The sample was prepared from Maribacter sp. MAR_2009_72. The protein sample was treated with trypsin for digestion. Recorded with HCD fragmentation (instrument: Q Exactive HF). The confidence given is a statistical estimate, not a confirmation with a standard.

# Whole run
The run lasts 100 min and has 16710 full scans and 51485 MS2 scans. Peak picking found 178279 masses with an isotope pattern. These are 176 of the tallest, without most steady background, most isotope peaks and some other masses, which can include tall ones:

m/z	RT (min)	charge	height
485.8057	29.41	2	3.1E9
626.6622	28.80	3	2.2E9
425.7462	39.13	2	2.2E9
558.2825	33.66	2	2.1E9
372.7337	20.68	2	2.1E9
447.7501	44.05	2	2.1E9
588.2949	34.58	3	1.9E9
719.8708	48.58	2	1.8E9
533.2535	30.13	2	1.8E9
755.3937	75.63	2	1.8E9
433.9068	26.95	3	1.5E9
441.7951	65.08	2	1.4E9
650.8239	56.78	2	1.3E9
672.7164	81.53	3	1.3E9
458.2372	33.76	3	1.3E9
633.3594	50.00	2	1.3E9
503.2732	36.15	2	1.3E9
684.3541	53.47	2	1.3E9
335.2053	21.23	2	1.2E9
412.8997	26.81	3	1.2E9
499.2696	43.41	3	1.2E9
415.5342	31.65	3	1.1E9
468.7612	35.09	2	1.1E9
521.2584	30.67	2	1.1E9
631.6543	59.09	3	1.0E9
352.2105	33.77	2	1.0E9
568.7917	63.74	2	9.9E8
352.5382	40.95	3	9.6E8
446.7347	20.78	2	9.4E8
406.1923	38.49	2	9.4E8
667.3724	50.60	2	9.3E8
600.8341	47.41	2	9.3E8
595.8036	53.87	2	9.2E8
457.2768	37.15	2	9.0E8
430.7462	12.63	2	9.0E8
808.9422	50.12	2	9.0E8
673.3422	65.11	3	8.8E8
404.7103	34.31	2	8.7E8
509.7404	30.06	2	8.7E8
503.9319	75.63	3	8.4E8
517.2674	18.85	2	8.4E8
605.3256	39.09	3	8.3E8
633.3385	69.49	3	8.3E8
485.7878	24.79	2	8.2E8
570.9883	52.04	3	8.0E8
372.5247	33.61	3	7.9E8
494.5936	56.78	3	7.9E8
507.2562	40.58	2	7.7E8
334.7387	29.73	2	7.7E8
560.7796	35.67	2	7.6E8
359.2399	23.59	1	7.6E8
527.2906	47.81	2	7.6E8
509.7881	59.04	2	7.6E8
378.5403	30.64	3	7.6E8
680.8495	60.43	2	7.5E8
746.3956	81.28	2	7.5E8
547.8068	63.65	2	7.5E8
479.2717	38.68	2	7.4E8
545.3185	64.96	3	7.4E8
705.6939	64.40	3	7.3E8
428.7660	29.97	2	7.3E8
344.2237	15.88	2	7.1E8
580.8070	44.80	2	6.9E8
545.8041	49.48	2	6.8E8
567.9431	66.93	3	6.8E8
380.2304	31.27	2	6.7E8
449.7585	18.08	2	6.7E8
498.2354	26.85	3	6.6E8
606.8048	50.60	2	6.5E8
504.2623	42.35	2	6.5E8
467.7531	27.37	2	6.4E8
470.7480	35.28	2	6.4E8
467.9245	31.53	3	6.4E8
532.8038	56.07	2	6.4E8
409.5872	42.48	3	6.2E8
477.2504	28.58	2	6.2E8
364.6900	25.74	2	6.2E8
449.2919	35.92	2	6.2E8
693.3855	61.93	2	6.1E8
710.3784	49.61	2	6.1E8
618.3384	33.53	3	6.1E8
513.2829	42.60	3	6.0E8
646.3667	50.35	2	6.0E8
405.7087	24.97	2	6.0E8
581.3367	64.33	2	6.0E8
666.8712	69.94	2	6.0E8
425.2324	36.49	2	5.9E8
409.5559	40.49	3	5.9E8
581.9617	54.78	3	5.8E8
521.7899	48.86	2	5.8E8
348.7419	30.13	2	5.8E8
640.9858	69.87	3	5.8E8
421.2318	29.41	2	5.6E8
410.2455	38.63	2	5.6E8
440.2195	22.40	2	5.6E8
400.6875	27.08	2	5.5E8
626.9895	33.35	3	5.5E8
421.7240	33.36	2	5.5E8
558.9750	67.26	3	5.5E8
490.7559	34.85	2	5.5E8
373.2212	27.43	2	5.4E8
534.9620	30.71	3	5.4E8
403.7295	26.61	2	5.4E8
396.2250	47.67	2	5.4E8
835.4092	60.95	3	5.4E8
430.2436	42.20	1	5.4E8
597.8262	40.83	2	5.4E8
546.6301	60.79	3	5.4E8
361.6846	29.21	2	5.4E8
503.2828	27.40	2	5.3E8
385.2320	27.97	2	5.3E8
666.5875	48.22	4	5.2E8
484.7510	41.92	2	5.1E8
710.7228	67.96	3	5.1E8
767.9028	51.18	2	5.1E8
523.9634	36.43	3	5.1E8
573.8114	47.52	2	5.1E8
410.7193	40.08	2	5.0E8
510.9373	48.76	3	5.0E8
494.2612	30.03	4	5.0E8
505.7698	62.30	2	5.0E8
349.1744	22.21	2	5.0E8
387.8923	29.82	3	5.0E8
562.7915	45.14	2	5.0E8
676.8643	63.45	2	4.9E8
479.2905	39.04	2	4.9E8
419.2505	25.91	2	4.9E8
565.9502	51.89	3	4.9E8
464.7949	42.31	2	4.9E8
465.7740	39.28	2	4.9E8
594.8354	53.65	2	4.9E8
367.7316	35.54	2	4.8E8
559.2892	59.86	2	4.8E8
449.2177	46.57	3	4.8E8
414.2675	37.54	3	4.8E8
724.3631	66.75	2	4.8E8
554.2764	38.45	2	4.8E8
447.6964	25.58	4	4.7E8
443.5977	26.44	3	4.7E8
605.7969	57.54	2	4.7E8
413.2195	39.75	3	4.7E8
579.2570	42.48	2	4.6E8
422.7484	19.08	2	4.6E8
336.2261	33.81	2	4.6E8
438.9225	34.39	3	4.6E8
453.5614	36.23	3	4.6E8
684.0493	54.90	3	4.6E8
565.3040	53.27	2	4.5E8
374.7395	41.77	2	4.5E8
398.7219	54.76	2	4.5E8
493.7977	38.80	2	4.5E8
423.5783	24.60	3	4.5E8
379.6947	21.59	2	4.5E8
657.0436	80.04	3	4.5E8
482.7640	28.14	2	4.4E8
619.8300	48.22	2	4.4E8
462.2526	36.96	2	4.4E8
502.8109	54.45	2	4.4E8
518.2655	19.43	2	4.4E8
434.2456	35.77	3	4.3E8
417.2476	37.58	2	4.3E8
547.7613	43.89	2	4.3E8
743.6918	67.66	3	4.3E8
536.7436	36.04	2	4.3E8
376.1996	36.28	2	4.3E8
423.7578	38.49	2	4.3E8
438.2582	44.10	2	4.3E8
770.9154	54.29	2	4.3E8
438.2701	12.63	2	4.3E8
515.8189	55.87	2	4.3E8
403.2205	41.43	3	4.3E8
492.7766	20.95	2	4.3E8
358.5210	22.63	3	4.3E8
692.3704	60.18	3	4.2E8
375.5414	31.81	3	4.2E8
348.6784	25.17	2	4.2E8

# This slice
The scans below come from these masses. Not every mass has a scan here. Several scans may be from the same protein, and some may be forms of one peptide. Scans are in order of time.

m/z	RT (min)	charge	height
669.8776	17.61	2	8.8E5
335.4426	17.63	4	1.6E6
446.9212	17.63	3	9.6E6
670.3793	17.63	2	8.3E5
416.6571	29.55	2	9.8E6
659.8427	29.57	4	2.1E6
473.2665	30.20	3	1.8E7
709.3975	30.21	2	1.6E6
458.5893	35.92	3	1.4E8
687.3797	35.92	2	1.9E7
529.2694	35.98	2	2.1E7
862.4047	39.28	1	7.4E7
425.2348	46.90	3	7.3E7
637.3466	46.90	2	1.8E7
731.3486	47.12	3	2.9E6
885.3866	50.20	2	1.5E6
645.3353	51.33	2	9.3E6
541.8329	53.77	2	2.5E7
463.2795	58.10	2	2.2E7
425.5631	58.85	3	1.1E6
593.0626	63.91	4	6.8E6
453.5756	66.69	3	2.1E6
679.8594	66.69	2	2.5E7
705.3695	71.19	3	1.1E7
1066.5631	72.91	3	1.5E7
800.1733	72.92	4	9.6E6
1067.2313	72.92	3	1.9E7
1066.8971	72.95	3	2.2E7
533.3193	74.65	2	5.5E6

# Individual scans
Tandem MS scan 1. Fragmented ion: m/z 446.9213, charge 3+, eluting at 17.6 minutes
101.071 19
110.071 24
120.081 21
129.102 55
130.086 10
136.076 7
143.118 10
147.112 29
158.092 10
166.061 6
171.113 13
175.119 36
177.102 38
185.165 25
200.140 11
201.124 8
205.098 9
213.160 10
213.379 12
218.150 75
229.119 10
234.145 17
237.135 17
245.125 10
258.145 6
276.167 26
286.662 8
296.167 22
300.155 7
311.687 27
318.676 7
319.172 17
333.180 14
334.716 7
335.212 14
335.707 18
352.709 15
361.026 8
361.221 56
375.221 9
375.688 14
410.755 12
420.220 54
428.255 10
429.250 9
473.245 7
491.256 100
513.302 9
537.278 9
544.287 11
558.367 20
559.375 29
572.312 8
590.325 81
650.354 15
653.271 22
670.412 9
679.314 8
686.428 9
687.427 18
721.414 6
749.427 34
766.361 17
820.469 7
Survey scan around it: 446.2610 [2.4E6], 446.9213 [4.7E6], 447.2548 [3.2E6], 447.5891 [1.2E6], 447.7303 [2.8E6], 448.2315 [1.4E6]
Possible identities: {"VHKGDLVVATSGR": "99%"}
Source protein: Sortilin N-terminal domain-containing protein (SAMN05192545_3237, A0ABY0UW91, Maribacter dokdonensis)
Fragment annotation: imm. H = 110.071, y1-NH3 = 158.092, y1 = 175.119, b2 = 237.135, y6-H2O(2+) = 286.662, y3 = 319.172, b7(2+) = 375.221, y4 = 420.220, y5-H2O = 473.245, y5 = 491.256, b5 = 537.278, y6-H2O = 572.312, y6 = 590.325, b6 = 650.354, b7 = 749.427

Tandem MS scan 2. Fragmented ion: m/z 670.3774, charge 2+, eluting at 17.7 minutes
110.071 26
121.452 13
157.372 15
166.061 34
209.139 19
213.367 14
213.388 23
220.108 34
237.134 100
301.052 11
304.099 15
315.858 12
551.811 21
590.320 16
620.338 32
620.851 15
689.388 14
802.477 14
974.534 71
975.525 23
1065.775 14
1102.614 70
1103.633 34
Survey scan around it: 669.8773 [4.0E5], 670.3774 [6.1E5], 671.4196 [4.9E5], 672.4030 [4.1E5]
Possible identities: {"VHKGDLVVATSGR with an M+1 precursor": "99%"}
Source protein: Sortilin N-terminal domain-containing protein (SAMN05192545_3237, A0ABY0UW91, Maribacter dokdonensis)
Fragment annotation: imm. H = 110.071, a2 = 209.139, b2 = 237.134, y11(2+) = 551.811, y6 = 590.320, y12(2+) = 620.338, y7 = 689.388, y8 = 802.477, y10 = 974.534, y11 = 1102.614

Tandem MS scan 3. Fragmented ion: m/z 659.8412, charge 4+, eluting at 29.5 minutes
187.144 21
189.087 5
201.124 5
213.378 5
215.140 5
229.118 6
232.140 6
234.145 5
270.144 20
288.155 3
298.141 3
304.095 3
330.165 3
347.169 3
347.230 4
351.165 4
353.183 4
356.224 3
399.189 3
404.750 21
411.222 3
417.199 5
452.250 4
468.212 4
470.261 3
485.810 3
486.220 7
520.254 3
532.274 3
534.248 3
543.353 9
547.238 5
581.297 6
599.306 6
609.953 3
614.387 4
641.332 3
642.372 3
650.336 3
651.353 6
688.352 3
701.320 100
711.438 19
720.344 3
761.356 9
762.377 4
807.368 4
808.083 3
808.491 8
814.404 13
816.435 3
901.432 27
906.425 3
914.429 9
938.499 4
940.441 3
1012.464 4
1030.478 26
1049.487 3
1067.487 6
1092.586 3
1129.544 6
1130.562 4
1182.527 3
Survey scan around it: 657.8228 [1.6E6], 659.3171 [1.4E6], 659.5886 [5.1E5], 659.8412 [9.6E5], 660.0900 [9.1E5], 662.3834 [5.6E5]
Possible identities: {"TISSEKDPSYKPHN[+0.9840]GGGAPPAPVLSK with an M+1 precursor": "85%"}
Source protein: Sortilin N-terminal domain-containing protein (SAMN05192545_3237, A0ABY0UW91, Maribacter dokdonensis)
Fragment annotation: a2 = 187.144, b2 = 215.140, y2 = 234.145, int(ISS-H2O) = 270.144, int(ISS) = 288.155, y3 = 347.230, y7(2+) = 356.224, y8(2+) = 404.750, int(ISSE) = 417.199, y5 = 543.353, b18(3+) = 609.953, y6 = 614.387, y7 = 711.438, y8 = 808.491, b18(2+) = 914.429

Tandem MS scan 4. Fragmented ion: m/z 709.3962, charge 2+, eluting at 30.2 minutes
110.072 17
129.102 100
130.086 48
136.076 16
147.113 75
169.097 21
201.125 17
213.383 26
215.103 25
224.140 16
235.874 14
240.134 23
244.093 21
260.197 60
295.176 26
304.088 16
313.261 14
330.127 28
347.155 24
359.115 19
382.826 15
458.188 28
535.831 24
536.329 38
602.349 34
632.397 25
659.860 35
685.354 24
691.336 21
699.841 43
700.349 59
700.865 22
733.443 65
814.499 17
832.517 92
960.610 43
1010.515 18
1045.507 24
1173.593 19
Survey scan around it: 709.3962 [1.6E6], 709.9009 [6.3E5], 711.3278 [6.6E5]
Possible identities: {"VDDQKVTTTGIIK": "99%"}
Source protein: Sortilin N-terminal domain-containing protein (SAMN05192545_3237, A0ABY0UW91, Maribacter dokdonensis)
Fragment annotation: y1-H2O = 129.102, y1-NH3 = 130.086, y1 = 147.113, int(VT) = 201.125, b2 = 215.103, int(DQ) = 244.093, y2 = 260.197, b3 = 330.127, b4 = 458.188, y10-H2O(2+) = 535.831, y10-NH3(2+) = 536.329, y11(2+) = 602.349, y6 = 632.397, y12(2+) = 659.860, b6 = 685.354, y7 = 733.443, y8-H2O = 814.499, y8 = 832.517, y9 = 960.610, b10 = 1045.507

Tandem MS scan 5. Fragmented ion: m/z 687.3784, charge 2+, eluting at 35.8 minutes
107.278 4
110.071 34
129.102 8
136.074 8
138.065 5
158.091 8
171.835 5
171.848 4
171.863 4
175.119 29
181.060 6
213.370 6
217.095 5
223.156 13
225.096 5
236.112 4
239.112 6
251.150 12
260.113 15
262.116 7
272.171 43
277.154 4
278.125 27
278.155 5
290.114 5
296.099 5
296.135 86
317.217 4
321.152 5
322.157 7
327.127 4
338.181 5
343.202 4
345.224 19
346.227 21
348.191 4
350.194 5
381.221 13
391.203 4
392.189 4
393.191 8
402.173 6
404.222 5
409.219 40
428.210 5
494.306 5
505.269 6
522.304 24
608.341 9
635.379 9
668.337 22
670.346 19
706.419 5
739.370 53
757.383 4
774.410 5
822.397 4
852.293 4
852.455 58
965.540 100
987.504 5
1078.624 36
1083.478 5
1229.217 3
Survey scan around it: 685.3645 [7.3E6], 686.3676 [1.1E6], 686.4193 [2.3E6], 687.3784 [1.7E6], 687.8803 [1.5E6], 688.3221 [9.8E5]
Possible identities: {"ASHILLAYTGATR": "99%"}
Fragment annotation: imm. H = 110.071, imm. Y = 136.074, y1-NH3 = 158.091, y1 = 175.119, int(HI-CO) = 223.156, int(SH) = 225.096, int(HI) = 251.150, b3-H2O = 278.125, b3 = 296.135, int(SHI) = 338.181, int(LAY) = 348.191, a4 = 381.221, b4-H2O = 391.203, y4 = 404.222, b4 = 409.219, a5 = 494.306, y5 = 505.269, b5 = 522.304, y11(2+) = 608.341, b6 = 635.379, y6 = 668.337, b7 = 706.419, y7 = 739.370, y8 = 852.455, y9 = 965.540, y10 = 1078.624

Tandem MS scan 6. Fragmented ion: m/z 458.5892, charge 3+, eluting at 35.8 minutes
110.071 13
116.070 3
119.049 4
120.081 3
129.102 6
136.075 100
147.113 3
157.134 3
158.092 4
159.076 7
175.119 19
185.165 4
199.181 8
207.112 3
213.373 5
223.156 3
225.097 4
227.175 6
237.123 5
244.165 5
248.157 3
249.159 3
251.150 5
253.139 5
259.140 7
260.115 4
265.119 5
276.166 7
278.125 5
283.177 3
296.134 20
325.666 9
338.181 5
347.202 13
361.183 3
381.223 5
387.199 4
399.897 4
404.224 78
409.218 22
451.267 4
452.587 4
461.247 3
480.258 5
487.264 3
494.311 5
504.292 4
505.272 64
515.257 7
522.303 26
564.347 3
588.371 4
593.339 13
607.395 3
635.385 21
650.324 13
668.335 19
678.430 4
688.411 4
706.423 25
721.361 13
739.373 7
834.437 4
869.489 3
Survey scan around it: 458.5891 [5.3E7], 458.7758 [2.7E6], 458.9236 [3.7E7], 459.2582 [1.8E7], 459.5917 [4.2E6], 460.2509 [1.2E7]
The same neutral mass as scan 5, in a different charge state and at about the same time. Recurring here: that scan's b5, b6, b7, y1, y4, y5, y6 and y7.
Possible identities: {"ASHILLAYTGATR": "99%"}
Fragment annotation: imm. H = 110.071, imm. Y = 136.075, y1-NH3 = 158.092, b2 = 159.076, y1 = 175.119, int(IL-CO) = 199.181, int(HI-CO) = 223.156, int(SH) = 225.097, int(IL) = 227.175, int(YT-CO) = 237.123, int(HI) = 251.150, y5(2+) = 253.139, y2-NH3 = 259.140, int(YT) = 265.119, y2 = 276.166, b3-H2O = 278.125, b3 = 296.134, y6-H2O(2+) = 325.666, int(SHI) = 338.181, y3 = 347.202, y7-H2O(2+) = 361.183, a4 = 381.223, y4-NH3 = 387.199, y4 = 404.224, b4 = 409.218, int(SHIL) = 451.267, prec-H2O(3+) = 452.587, y5-H2O = 487.264, a5 = 494.311, b5-H2O = 504.292, y5 = 505.272, b5 = 522.303, a6 = 607.395, b6 = 635.385, y6-H2O = 650.324, y6 = 668.335, a7 = 678.430, b7-H2O = 688.411, b7 = 706.423, y7-H2O = 721.361, y7 = 739.373, y8-H2O = 834.437, b8 = 869.489

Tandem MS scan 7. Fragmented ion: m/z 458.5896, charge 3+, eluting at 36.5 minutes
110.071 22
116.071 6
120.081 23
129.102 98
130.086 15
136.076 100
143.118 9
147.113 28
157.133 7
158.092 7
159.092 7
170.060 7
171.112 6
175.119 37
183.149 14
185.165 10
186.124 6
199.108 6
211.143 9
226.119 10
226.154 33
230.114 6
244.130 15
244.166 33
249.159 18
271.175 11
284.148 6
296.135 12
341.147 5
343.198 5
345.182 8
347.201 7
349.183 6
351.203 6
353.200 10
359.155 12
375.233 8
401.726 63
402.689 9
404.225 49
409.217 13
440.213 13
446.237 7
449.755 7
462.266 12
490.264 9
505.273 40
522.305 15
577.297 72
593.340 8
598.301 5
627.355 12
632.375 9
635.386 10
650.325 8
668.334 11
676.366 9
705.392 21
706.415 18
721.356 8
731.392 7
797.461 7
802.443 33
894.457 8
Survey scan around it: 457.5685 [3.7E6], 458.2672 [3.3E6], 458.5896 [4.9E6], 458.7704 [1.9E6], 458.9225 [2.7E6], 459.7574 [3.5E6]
The same precursor as scan 6. Shared peaks include that scan's b5, b6, b7, y1, y3, y4, y5 and y6.
Possible identities: {"ASHILLAYTGATR": "99%"}
Fragment annotation: imm. H = 110.071, imm. Y = 136.076, y1-NH3 = 158.092, y1 = 175.119, int(TGA) = 230.114, y5-H2O(2+) = 244.130, b3 = 296.135, y3 = 347.201, y4 = 404.225, b4 = 409.217, y5 = 505.273, b5 = 522.305, b6 = 635.386, y6-H2O = 650.325, y6 = 668.334, b7 = 706.415, y7-H2O = 721.356

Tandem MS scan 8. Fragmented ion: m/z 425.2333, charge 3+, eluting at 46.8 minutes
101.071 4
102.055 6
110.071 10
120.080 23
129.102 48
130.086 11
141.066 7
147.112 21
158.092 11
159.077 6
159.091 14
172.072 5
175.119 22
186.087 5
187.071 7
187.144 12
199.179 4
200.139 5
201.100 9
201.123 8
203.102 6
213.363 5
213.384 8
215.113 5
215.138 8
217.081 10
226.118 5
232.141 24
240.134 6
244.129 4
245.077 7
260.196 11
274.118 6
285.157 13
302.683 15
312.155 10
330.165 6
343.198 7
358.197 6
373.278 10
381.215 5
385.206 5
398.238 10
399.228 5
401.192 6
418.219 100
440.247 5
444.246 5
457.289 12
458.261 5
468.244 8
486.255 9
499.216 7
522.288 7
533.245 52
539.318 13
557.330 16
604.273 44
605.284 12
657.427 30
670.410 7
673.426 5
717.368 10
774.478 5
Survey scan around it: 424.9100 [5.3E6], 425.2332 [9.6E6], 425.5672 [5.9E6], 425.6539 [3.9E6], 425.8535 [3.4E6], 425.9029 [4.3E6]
Possible identities: {"VKDITLADWGR": "98%"}
Fragment annotation: y1-NH3 = 158.092, int(AD-CO) = 159.077, imm. W = 159.091, y1 = 175.119, int(AD) = 187.071, int(IT-CO) = 187.144, y3-NH3(2+) = 201.100, y2-NH3 = 215.113, int(IT) = 215.138, y2 = 232.141, int(KD) = 244.129, int(DIT-H2O) = 312.155, int(DIT) = 330.165, b3 = 343.198, y3-NH3 = 401.192, y3 = 418.219, int(KDIT) = 458.261, y4 = 533.245, b5-H2O = 539.318, b5 = 557.330, b6 = 670.410, y6 = 717.368

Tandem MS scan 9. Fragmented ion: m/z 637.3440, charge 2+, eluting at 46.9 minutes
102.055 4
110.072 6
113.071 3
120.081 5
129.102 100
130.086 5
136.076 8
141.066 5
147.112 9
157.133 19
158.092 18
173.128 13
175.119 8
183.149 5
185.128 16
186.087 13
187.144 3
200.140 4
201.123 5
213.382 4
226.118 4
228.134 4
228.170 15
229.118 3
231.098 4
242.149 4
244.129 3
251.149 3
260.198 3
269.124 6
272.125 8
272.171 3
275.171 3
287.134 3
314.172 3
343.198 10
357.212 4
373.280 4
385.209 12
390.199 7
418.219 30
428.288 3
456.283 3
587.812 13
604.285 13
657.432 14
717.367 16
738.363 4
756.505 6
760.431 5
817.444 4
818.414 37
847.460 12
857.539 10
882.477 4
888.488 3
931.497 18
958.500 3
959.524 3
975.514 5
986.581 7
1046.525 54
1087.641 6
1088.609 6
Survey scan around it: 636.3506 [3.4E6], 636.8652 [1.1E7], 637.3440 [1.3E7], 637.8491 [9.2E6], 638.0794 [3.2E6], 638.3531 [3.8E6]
Same neutral mass as scan 8, in a different charge state and at about the same time. Shared peaks include that scan's b3, y1, y3 and y6.
Possible identities: {"VKDITLADWGR": "90%"}
Fragment annotation: y1-NH3 = 158.092, y1 = 175.119, b2 = 228.170, b3 = 343.198, int(KDI) = 357.212, y3 = 418.219, a4 = 428.288, b4 = 456.283, y10(2+) = 587.812, y5 = 604.285, y6 = 717.367, y7 = 818.414, y8 = 931.497, y9 = 1046.525

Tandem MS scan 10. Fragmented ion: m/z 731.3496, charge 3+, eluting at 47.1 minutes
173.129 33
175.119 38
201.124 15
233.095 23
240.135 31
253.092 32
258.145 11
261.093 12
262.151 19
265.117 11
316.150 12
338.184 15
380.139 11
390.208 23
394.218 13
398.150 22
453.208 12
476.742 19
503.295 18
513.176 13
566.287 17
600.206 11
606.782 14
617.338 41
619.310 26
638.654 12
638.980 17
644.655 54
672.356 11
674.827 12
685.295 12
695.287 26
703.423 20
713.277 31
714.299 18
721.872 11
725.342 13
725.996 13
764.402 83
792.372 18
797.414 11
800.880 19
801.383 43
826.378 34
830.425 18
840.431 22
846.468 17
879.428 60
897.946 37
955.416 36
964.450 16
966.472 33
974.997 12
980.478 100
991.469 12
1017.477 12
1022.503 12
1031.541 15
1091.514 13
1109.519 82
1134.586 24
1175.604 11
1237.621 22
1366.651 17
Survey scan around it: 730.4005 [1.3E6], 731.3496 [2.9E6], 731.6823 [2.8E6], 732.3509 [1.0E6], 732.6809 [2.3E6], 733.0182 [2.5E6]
Possible identities: {"MEHDSLIEKETDFNINTR": "99%"}
Fragment annotation: int(SL-CO) = 173.129, y1 = 175.119, int(SL) = 201.124, a2 = 233.095, int(EK-H2O) = 240.135, int(HD) = 253.092, int(EK) = 258.145, b2 = 261.093, int(DSL) = 316.150, b3-H2O = 380.139, y3 = 390.208, b3 = 398.150, int(HDSL) = 453.208, y4 = 503.295, b4 = 513.176, b5 = 600.206, b10(2+) = 606.782, y5 = 617.338, y10(2+) = 619.310, y16(3+) = 644.655, y11-H2O(2+) = 674.827, b6-H2O = 695.287, prec-H2O(3+) = 725.342, y6 = 764.402, b7 = 826.378, y14(2+) = 840.431, y7 = 879.428, y15(2+) = 897.946, b8 = 955.416, y16(2+) = 966.472, y8 = 980.478, y9-H2O = 1091.514, y9 = 1109.519, y10 = 1237.621, y11 = 1366.651

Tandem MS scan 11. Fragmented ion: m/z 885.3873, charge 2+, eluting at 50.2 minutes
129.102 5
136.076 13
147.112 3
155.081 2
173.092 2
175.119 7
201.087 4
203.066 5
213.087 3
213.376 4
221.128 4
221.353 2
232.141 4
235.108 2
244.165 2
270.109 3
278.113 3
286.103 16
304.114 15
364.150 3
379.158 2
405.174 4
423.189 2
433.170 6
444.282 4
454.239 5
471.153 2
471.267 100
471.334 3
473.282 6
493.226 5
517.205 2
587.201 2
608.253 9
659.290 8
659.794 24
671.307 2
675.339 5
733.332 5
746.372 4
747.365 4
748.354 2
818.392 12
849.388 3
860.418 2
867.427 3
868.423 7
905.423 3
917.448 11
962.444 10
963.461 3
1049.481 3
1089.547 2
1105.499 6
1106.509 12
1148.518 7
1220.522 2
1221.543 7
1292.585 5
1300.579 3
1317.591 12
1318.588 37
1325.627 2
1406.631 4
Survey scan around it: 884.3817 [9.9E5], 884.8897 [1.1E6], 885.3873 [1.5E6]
Possible identities: {"EAYNGSWGSPLN[+0.9840]GDSSK": "99%"}
Source protein: Sortilin N-terminal domain-containing protein (SAMN05192545_3237, A0ABY0UW91, Maribacter dokdonensis)
Fragment annotation: y1-H2O = 129.102, imm. Y = 136.076, y1 = 147.112, a2 = 173.092, b2 = 201.087, b3 = 364.150, y5 = 493.226, b5-H2O = 517.205, y6 = 608.253, y8 = 818.392, y9 = 905.423, y10 = 962.444, y11 = 1148.518, y13 = 1292.585, y14 = 1406.631

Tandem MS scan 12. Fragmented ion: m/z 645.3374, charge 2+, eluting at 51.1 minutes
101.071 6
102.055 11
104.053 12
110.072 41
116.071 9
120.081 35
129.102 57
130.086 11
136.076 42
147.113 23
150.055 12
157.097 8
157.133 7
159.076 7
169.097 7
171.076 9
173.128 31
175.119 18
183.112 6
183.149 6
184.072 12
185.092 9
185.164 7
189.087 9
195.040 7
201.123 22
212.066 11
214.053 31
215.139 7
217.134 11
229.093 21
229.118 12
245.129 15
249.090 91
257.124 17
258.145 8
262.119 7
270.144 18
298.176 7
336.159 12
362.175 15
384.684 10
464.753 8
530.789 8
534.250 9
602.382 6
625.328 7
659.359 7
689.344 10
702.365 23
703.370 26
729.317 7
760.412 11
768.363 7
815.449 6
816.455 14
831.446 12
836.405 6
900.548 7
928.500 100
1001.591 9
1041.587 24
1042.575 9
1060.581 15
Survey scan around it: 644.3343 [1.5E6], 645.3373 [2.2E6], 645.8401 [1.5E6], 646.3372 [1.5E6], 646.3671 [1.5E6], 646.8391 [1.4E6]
Possible identities: {"TM[+15.9949]LPATWLNAR": "99%"}
Source protein: Xaa-Pro aminopeptidase (CJ263_00370, A0A223V0W2, Maribacter cobaltidurans)
Fragment annotation: imm. M = 104.053, y1 = 175.119, b2-CH4SO = 185.092, b2 = 249.090, int(PAT) = 270.144, b3-CH4SO = 298.176, b3 = 362.175, y8(2+) = 464.753, y5 = 659.359, y6 = 760.412, y7 = 831.446, y8 = 928.500, y9 = 1041.587

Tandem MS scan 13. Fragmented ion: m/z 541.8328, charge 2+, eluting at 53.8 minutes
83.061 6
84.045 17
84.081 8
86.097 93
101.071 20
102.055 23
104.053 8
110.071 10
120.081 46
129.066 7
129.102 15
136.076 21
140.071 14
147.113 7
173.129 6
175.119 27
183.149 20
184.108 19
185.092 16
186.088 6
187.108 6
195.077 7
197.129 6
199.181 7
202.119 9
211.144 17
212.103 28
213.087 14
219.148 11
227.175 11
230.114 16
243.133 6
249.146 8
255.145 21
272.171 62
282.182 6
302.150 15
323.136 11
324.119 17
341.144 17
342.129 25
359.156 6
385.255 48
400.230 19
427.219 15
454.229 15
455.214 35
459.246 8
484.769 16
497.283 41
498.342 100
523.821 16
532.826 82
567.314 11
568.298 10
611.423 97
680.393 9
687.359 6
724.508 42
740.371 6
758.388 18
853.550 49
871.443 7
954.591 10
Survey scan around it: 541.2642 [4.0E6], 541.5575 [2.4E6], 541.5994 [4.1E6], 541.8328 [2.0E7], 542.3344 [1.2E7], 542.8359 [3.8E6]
Possible identities: {"QTELLLIPR": "99%"}
Source protein: Xaa-Pro aminopeptidase (CJ263_00370, A0A223V0W2, Maribacter cobaltidurans)
Fragment annotation: imm. E-H2O = 84.045, imm. L/I = 86.097, a1 = 101.071, imm. E = 102.055, y1 = 175.119, int(IP-CO) = 183.149, int(LL-CO) = 199.181, a2 = 202.119, int(IP) = 211.144, b2-H2O = 212.103, b2-NH3 = 213.087, int(LL) = 227.175, b2 = 230.114, int(EL) = 243.133, y2-NH3 = 255.145, y2 = 272.171, b3-H2O = 341.144, b3-NH3 = 342.129, b3 = 359.156, y3 = 385.255, b4-H2O = 454.229, b4-NH3 = 455.214, y4 = 498.342, prec-H2O(2+) = 532.826, b5-H2O = 567.314, b5-NH3 = 568.298, y5 = 611.423, b6-H2O = 680.393, y6 = 724.508, y7 = 853.550, y8 = 954.591

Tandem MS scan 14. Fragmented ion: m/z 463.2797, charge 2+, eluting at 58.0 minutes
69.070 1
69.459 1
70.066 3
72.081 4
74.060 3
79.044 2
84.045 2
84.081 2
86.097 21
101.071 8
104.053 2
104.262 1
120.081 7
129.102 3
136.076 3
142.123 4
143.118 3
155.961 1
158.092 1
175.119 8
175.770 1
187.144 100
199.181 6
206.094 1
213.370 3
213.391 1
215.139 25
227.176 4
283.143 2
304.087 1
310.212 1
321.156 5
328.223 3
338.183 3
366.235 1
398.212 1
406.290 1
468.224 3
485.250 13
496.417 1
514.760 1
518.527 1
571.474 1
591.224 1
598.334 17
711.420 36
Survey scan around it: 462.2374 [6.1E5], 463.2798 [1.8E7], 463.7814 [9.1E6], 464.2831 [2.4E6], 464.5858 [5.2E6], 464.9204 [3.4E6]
Possible identities: {"TILLFYR": "99%"}
Source protein: Xaa-Pro aminopeptidase (CJ263_00370, A0A223V0W2, Maribacter cobaltidurans)
Fragment annotation: a1 = 74.060, imm. L/I = 86.097, imm. F = 120.081, imm. Y = 136.076, y1-NH3 = 158.092, y1 = 175.119, a2 = 187.144, int(IL-CO) = 199.181, b2 = 215.139, int(IL) = 227.176, b3-H2O = 310.212, y2-NH3 = 321.156, b3 = 328.223, y2 = 338.183, y3-NH3 = 468.224, y3 = 485.250, y4 = 598.334, y5 = 711.420

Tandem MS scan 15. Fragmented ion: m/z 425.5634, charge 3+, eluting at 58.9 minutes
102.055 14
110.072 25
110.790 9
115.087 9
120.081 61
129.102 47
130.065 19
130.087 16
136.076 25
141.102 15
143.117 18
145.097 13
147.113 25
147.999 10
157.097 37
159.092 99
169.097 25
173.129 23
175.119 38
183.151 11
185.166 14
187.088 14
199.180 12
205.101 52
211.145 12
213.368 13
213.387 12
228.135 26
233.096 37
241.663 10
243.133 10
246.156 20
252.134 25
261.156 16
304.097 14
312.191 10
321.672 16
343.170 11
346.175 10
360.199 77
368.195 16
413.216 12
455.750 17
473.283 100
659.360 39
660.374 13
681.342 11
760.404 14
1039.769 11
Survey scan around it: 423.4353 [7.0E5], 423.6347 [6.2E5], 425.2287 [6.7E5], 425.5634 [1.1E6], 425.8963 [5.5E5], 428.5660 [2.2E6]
Possible identities: {"TMLPATWLNAR with an M+1 precursor": "99%"}
Source protein: Xaa-Pro aminopeptidase (CJ263_00370, A0A223V0W2, Maribacter cobaltidurans)
Fragment annotation: int(PA-CO) = 141.102, imm. W = 159.092, int(PA) = 169.097, y1 = 175.119, int(LP-CO) = 183.151, a2 = 205.101, int(LP) = 211.145, int(LN) = 228.135, b2 = 233.096, y2 = 246.156, y5-NH3(2+) = 321.672, y3-NH3 = 343.170, b3 = 346.175, y3 = 360.199, y8-H2O(2+) = 455.750, y4 = 473.283, y5 = 659.360, y6 = 760.404

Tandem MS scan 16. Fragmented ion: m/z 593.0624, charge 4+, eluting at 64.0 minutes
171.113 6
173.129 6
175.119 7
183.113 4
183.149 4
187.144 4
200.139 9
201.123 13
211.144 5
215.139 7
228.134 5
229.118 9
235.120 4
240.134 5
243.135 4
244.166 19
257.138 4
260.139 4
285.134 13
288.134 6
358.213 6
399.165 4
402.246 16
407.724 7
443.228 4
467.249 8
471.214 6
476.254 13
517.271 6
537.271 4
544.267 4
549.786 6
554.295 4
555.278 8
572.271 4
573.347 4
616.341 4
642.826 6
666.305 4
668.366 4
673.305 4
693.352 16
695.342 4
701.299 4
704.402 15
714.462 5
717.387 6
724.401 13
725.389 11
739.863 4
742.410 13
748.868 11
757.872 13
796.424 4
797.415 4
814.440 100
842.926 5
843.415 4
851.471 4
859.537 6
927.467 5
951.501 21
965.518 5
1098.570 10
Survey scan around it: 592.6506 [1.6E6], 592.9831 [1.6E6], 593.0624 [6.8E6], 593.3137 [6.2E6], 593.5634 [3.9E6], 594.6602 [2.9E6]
Possible identities: {"QKVTDLGLETWFHPTVDVQR": "99%"}
Source protein: Xaa-Pro aminopeptidase (CJ263_00370, A0A223V0W2, Maribacter cobaltidurans)
Fragment annotation: int(LG) = 171.113, int(VT-CO) = 173.129, y1 = 175.119, int(VT-H2O) = 183.113, int(VQ-CO) = 200.139, int(VT) = 201.123, int(LE-CO) = 215.139, int(VQ) = 228.134, int(DL) = 229.118, int(HP) = 235.120, b2-NH3 = 240.134, int(LE) = 243.135, int(FH-CO) = 257.138, int(TW-CO) = 260.139, int(FH) = 285.134, int(TW) = 288.134, y3 = 402.246, y7(2+) = 407.724, y8-H2O(2+) = 467.249, int(WFH) = 471.214, y8(2+) = 476.254, y4 = 517.271, y9(2+) = 549.786, b5-H2O = 554.295, b5-NH3 = 555.278, y5 = 616.341, y10(2+) = 642.826, b6-NH3 = 668.366, y11(2+) = 693.352, y6 = 717.387, b7-H2O = 724.401, b7-NH3 = 725.389, b7 = 742.410, y12-H2O(2+) = 748.868, y12(2+) = 757.872, y7-H2O = 796.424, y7-NH3 = 797.415, y7 = 814.440, y14(2+) = 842.926, y8 = 951.501, y9 = 1098.570

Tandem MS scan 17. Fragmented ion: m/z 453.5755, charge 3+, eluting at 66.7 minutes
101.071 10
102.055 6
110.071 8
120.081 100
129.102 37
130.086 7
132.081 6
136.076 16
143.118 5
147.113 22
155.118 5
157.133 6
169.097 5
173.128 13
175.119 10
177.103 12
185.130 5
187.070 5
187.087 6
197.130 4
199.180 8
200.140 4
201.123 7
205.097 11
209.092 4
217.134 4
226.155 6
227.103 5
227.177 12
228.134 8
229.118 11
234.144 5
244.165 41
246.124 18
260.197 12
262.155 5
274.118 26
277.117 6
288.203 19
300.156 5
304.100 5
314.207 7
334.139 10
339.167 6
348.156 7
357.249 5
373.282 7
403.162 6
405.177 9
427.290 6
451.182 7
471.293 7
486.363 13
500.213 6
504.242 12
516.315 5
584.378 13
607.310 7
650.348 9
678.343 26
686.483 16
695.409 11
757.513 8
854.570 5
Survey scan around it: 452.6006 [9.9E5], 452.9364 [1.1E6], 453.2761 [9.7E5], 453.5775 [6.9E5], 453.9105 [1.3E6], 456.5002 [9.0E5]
Possible identities: {"SWEPFQLNLPK": "99%"}
Source protein: Sortilin N-terminal domain-containing protein (SAMN05192545_3237, A0ABY0UW91, Maribacter dokdonensis)
Fragment annotation: imm. Q = 101.071, imm. E = 102.055, imm. F = 120.081, y1-H2O = 129.102, y1-NH3 = 130.086, y1 = 147.113, y2-H2O = 226.155, y2 = 244.165, a2 = 246.124, b2 = 274.118, y3 = 357.249, b3 = 403.162, y4 = 471.293, b4 = 500.213, y5 = 584.378, y6-NH3 = 695.409
Looks chimeric with: VGFEAPASLIIIK [z=3] - y2 = 260.197, y3 = 373.282, y4 = 486.363, b5 = 504.242, y6 = 686.483, y7 = 757.513, y8 = 854.570

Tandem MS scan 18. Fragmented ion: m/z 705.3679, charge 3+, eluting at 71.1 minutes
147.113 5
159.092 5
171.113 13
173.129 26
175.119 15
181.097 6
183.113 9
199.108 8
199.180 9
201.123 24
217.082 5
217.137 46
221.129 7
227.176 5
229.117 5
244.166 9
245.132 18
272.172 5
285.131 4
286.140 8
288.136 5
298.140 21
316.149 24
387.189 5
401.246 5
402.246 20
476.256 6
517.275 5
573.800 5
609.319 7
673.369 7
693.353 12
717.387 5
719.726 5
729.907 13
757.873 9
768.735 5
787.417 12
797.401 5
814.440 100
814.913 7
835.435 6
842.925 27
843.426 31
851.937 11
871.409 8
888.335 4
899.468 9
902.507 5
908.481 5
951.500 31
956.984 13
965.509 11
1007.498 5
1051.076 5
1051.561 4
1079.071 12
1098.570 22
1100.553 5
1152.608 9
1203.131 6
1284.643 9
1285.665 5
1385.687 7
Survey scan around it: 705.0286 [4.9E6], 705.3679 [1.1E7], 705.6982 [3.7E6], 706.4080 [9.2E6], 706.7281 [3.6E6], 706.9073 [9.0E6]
Possible identities: {"VTDLGLETWFHPTVDVQR with an M+1 precursor": "99%"}
Source protein: Xaa-Pro aminopeptidase (CJ263_00370, A0A223V0W2, Maribacter cobaltidurans)
Fragment annotation: imm. W = 159.092, int(LG) = 171.113, a2 = 173.129, y1 = 175.119, int(PT-H2O) = 181.097, b2-H2O = 183.113, int(PT) = 199.108, b2 = 201.123, int(TD) = 217.082, int(DL) = 229.117, int(DLG) = 286.140, int(TW) = 288.136, b3-H2O = 298.140, b3 = 316.149, int(TDLG) = 387.189, y3 = 402.246, y8(2+) = 476.256, y4 = 517.275, y11(2+) = 693.353, y6 = 717.387, y12(2+) = 757.873, y7 = 814.440, y14(2+) = 842.925, y14(2+) iso1 = 843.426, y15(2+) = 899.468, y8 = 951.500, y16(2+) = 956.984, y17(2+) = 1007.498, y9 = 1098.570, y10 = 1284.643, y11 = 1385.687

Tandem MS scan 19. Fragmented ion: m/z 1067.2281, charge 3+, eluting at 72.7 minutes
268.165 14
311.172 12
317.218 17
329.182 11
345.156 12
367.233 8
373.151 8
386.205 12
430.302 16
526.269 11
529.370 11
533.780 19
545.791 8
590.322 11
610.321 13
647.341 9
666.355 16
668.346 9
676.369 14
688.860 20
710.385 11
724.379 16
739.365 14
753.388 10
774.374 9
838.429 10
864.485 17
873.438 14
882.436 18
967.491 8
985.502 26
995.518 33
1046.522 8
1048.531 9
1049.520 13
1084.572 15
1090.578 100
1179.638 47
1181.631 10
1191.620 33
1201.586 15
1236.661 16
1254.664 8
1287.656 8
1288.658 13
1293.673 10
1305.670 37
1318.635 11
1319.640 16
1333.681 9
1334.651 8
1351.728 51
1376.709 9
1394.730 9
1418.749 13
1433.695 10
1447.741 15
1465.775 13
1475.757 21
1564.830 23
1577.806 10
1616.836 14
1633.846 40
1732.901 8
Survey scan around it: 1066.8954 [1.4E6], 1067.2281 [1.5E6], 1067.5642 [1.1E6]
Possible identities: {"NTLSHLSELALGGTAVGTGLNTPEGYDVLVAK with an M+2 precursor": "99%"}
Fragment annotation: b3-H2O = 311.172, y3 = 317.218, b3 = 329.182, int(TGLN) = 386.205, y4 = 430.302, y5 = 529.370, b10(2+) = 533.780, y10(2+) = 545.791, b11(2+) = 590.322, b12-NH3(2+) = 610.321, b13(2+) = 647.341, b6 = 666.355, b14-H2O(2+) = 688.860, b15-H2O(2+) = 724.379, b7 = 753.388, y8 = 864.485, b8 = 882.436, b9 = 995.518, b10-H2O = 1048.531, b10-NH3 = 1049.520, y10 = 1090.578, b11 = 1179.638, y11 = 1191.620, b12 = 1236.661, y12-H2O = 1287.656, y12-NH3 = 1288.658, b13 = 1293.673, y12 = 1305.670, b14-H2O = 1376.709, b14 = 1394.730, y13 = 1418.749, b15-H2O = 1447.741, b15 = 1465.775, y14 = 1475.757, b16 = 1564.830, y16-NH3 = 1616.836, y16 = 1633.846, y17 = 1732.901

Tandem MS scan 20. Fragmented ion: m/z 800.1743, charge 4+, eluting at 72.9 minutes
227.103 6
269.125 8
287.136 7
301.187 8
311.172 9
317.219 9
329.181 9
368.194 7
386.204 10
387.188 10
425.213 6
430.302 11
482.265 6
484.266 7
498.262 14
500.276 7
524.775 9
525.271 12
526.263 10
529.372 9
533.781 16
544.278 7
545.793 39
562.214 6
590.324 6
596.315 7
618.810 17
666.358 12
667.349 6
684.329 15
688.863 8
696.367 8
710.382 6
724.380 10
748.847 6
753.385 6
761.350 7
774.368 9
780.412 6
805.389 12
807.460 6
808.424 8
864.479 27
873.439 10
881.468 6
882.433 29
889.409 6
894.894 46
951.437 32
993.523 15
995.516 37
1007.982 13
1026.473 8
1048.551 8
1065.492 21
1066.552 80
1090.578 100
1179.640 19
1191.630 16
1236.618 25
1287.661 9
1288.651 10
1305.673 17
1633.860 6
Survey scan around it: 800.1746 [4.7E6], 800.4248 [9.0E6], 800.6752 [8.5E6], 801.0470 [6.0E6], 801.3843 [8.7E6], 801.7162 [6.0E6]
Possible identities: {"NTLSHLSELALGGTAVGTGLNTPEGYDVLVAK": "99%"}
Fragment annotation: int(PE) = 227.103, int(GGTA) = 287.136, a3 = 301.187, b3-H2O = 311.172, y3 = 317.219, b3 = 329.181, b7-H2O(2+) = 368.194, int(TGLN) = 386.204, int(SHLS) = 425.213, y4 = 430.302, b9(2+) = 498.262, b10-H2O(2+) = 524.775, b10-NH3(2+) = 525.271, y5 = 529.372, b10(2+) = 533.781, y10(2+) = 545.793, int(PEGYD) = 562.214, b11(2+) = 590.324, y11(2+) = 596.315, b6 = 666.358, b14-H2O(2+) = 688.863, b15-H2O(2+) = 724.380, b7 = 753.385, y7 = 807.460, y16-H2O(2+) = 808.424, y8 = 864.479, b19-H2O(2+) = 881.468, b8 = 882.433, y9 = 993.523, b9 = 995.516, b10-H2O = 1048.551, b10 = 1066.552, y10 = 1090.578, b11 = 1179.640, y11 = 1191.630, y12-H2O = 1287.661, y12-NH3 = 1288.651, y12 = 1305.673, y16 = 1633.860

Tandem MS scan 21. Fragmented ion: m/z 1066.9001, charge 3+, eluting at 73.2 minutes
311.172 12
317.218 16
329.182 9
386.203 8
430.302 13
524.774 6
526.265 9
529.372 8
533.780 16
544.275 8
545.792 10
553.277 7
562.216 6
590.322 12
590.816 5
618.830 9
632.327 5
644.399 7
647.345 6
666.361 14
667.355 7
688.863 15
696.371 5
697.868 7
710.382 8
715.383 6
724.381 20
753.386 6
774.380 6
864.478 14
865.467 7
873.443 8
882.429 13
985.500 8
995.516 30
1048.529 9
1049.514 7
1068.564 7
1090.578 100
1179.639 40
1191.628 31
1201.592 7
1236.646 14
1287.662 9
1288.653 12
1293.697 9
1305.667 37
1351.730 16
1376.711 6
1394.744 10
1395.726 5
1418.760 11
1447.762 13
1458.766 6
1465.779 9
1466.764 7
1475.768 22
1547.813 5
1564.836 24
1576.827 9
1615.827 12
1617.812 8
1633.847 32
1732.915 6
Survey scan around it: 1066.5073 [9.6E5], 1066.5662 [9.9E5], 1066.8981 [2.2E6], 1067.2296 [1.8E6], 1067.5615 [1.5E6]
Possible identities: {"NTLSHLSELALGGTAVGTGLNTPEGYDVLVAK with an M+1 precursor": "99%"}
Fragment annotation: b3-H2O = 311.172, y3 = 317.218, b3 = 329.182, int(TGLN) = 386.203, y4 = 430.302, b10-H2O(2+) = 524.774, y5 = 529.372, b10(2+) = 533.780, y10(2+) = 545.792, b5 = 553.277, int(PEGYD) = 562.216, b11(2+) = 590.322, b12(2+) = 618.830, y6 = 644.399, b13(2+) = 647.345, b6 = 666.361, b14-H2O(2+) = 688.863, b14(2+) = 697.868, b15-H2O(2+) = 724.381, b7 = 753.386, y8 = 864.478, b8 = 882.429, b9 = 995.516, y10 = 1090.578, b11 = 1179.639, y11 = 1191.628, b12 = 1236.646, y12-H2O = 1287.662, y12-NH3 = 1288.653, b13 = 1293.697, y12 = 1305.667, b14-H2O = 1376.711, b14 = 1394.744, y13 = 1418.760, b15-H2O = 1447.762, y14-NH3 = 1458.766, b15 = 1465.779, y14 = 1475.768, b16-NH3 = 1547.813, b16 = 1564.836, y15 = 1576.827, y16-H2O = 1615.827, y16 = 1633.847, y17 = 1732.915

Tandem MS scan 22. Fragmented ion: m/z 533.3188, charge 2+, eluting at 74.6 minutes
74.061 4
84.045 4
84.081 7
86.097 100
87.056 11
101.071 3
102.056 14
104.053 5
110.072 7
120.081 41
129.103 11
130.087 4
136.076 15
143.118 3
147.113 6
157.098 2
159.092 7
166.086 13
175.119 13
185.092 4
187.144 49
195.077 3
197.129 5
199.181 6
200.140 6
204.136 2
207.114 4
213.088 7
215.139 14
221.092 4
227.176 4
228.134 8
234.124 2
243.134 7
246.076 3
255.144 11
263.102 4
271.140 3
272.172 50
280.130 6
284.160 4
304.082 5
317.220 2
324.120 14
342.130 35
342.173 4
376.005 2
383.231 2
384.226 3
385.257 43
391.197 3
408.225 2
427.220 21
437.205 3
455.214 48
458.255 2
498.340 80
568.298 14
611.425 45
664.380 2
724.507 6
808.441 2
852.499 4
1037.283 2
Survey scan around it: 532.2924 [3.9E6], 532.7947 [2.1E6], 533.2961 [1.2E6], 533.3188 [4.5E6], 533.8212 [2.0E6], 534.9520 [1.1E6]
Compared with scan 13, the neutral mass is about 17.03 Da lighter. The peaks in common include scan 13's y1, y2, y3, y4, y5 and y6. Moved by the same mass: scan 13's b2 to 213.088, b3 to 342.130.
Possible identities: {"[-17.0265]-QTELLLIPR": "99%"}
Source protein: Xaa-Pro aminopeptidase (CJ263_00370, A0A223V0W2, Maribacter cobaltidurans)
Fragment annotation: imm. T = 74.061, a1 = 84.045, imm. L/I = 86.097, imm. Q = 101.071, imm. E = 102.056, y1 = 175.119, a2 = 185.092, b2-H2O = 195.077, int(LL-CO) = 199.181, b2 = 213.088, int(EL-CO) = 215.139, int(LL) = 227.176, int(EL) = 243.134, y2-NH3 = 255.144, y2 = 272.172, b3-H2O = 324.120, b3 = 342.130, y3 = 385.257, a4 = 427.220, b4-H2O = 437.205, b4 = 455.214, y4 = 498.340, b5 = 568.298, y5 = 611.425, y6 = 724.507

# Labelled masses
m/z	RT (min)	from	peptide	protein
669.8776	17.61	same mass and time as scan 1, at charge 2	VHKGDLVVATSGR	Sortilin N-terminal domain-containing protein (A0ABY0UW91)
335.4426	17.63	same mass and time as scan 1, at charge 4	VHKGDLVVATSGR	Sortilin N-terminal domain-containing protein (A0ABY0UW91)
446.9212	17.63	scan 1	VHKGDLVVATSGR	Sortilin N-terminal domain-containing protein (A0ABY0UW91)
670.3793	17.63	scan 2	VHKGDLVVATSGR with an M+1 precursor	Sortilin N-terminal domain-containing protein (A0ABY0UW91)
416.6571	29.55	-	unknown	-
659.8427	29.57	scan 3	TISSEKDPSYKPHN[+0.9840]GGGAPPAPVLSK with an M+1 precursor	Sortilin N-terminal domain-containing protein (A0ABY0UW91)
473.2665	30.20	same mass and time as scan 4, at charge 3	VDDQKVTTTGIIK	Sortilin N-terminal domain-containing protein (A0ABY0UW91)
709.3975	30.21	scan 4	VDDQKVTTTGIIK	Sortilin N-terminal domain-containing protein (A0ABY0UW91)
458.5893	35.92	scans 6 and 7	ASHILLAYTGATR	-
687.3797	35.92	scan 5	ASHILLAYTGATR	-
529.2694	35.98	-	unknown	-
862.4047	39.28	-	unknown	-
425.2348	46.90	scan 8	VKDITLADWGR	-
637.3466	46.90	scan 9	VKDITLADWGR	-
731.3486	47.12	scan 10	MEHDSLIEKETDFNINTR	-
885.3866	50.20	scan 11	EAYNGSWGSPLN[+0.9840]GDSSK	Sortilin N-terminal domain-containing protein (A0ABY0UW91)
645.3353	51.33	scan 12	TM[+15.9949]LPATWLNAR	Xaa-Pro aminopeptidase (A0A223V0W2)
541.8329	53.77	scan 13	QTELLLIPR	Xaa-Pro aminopeptidase (A0A223V0W2)
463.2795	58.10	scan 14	TILLFYR	Xaa-Pro aminopeptidase (A0A223V0W2)
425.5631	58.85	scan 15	TMLPATWLNAR with an M+1 precursor	Xaa-Pro aminopeptidase (A0A223V0W2)
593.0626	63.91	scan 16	QKVTDLGLETWFHPTVDVQR	Xaa-Pro aminopeptidase (A0A223V0W2)
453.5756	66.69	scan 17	SWEPFQLNLPK	Sortilin N-terminal domain-containing protein (A0ABY0UW91)
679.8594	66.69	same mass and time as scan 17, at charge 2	SWEPFQLNLPK	Sortilin N-terminal domain-containing protein (A0ABY0UW91)
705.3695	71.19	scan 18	VTDLGLETWFHPTVDVQR with an M+1 precursor	Xaa-Pro aminopeptidase (A0A223V0W2)
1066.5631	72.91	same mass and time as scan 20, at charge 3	NTLSHLSELALGGTAVGTGLNTPEGYDVLVAK	-
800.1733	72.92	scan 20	NTLSHLSELALGGTAVGTGLNTPEGYDVLVAK	-
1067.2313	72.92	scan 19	NTLSHLSELALGGTAVGTGLNTPEGYDVLVAK with an M+2 precursor	-
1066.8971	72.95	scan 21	NTLSHLSELALGGTAVGTGLNTPEGYDVLVAK with an M+1 precursor	-
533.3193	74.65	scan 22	[-17.0265]-QTELLLIPR	Xaa-Pro aminopeptidase (A0A223V0W2)

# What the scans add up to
- Scans 1, 2, 3, 4, 11 and 17: 5 peptides of Sortilin N-terminal domain-containing protein (SAMN05192545_3237, A0ABY0UW91, Maribacter dokdonensis). These scans cover residues 685-695, 703-715, 743-759, 804-829 and 873-885 of its 1041 residues.
- Scans 12, 13, 14, 15, 16, 18 and 22: 5 peptides of Xaa-Pro aminopeptidase (CJ263_00370, A0A223V0W2, Maribacter cobaltidurans). These scans cover residues 70-80, 83-89, 230-249 and 433-441 of its 448 residues.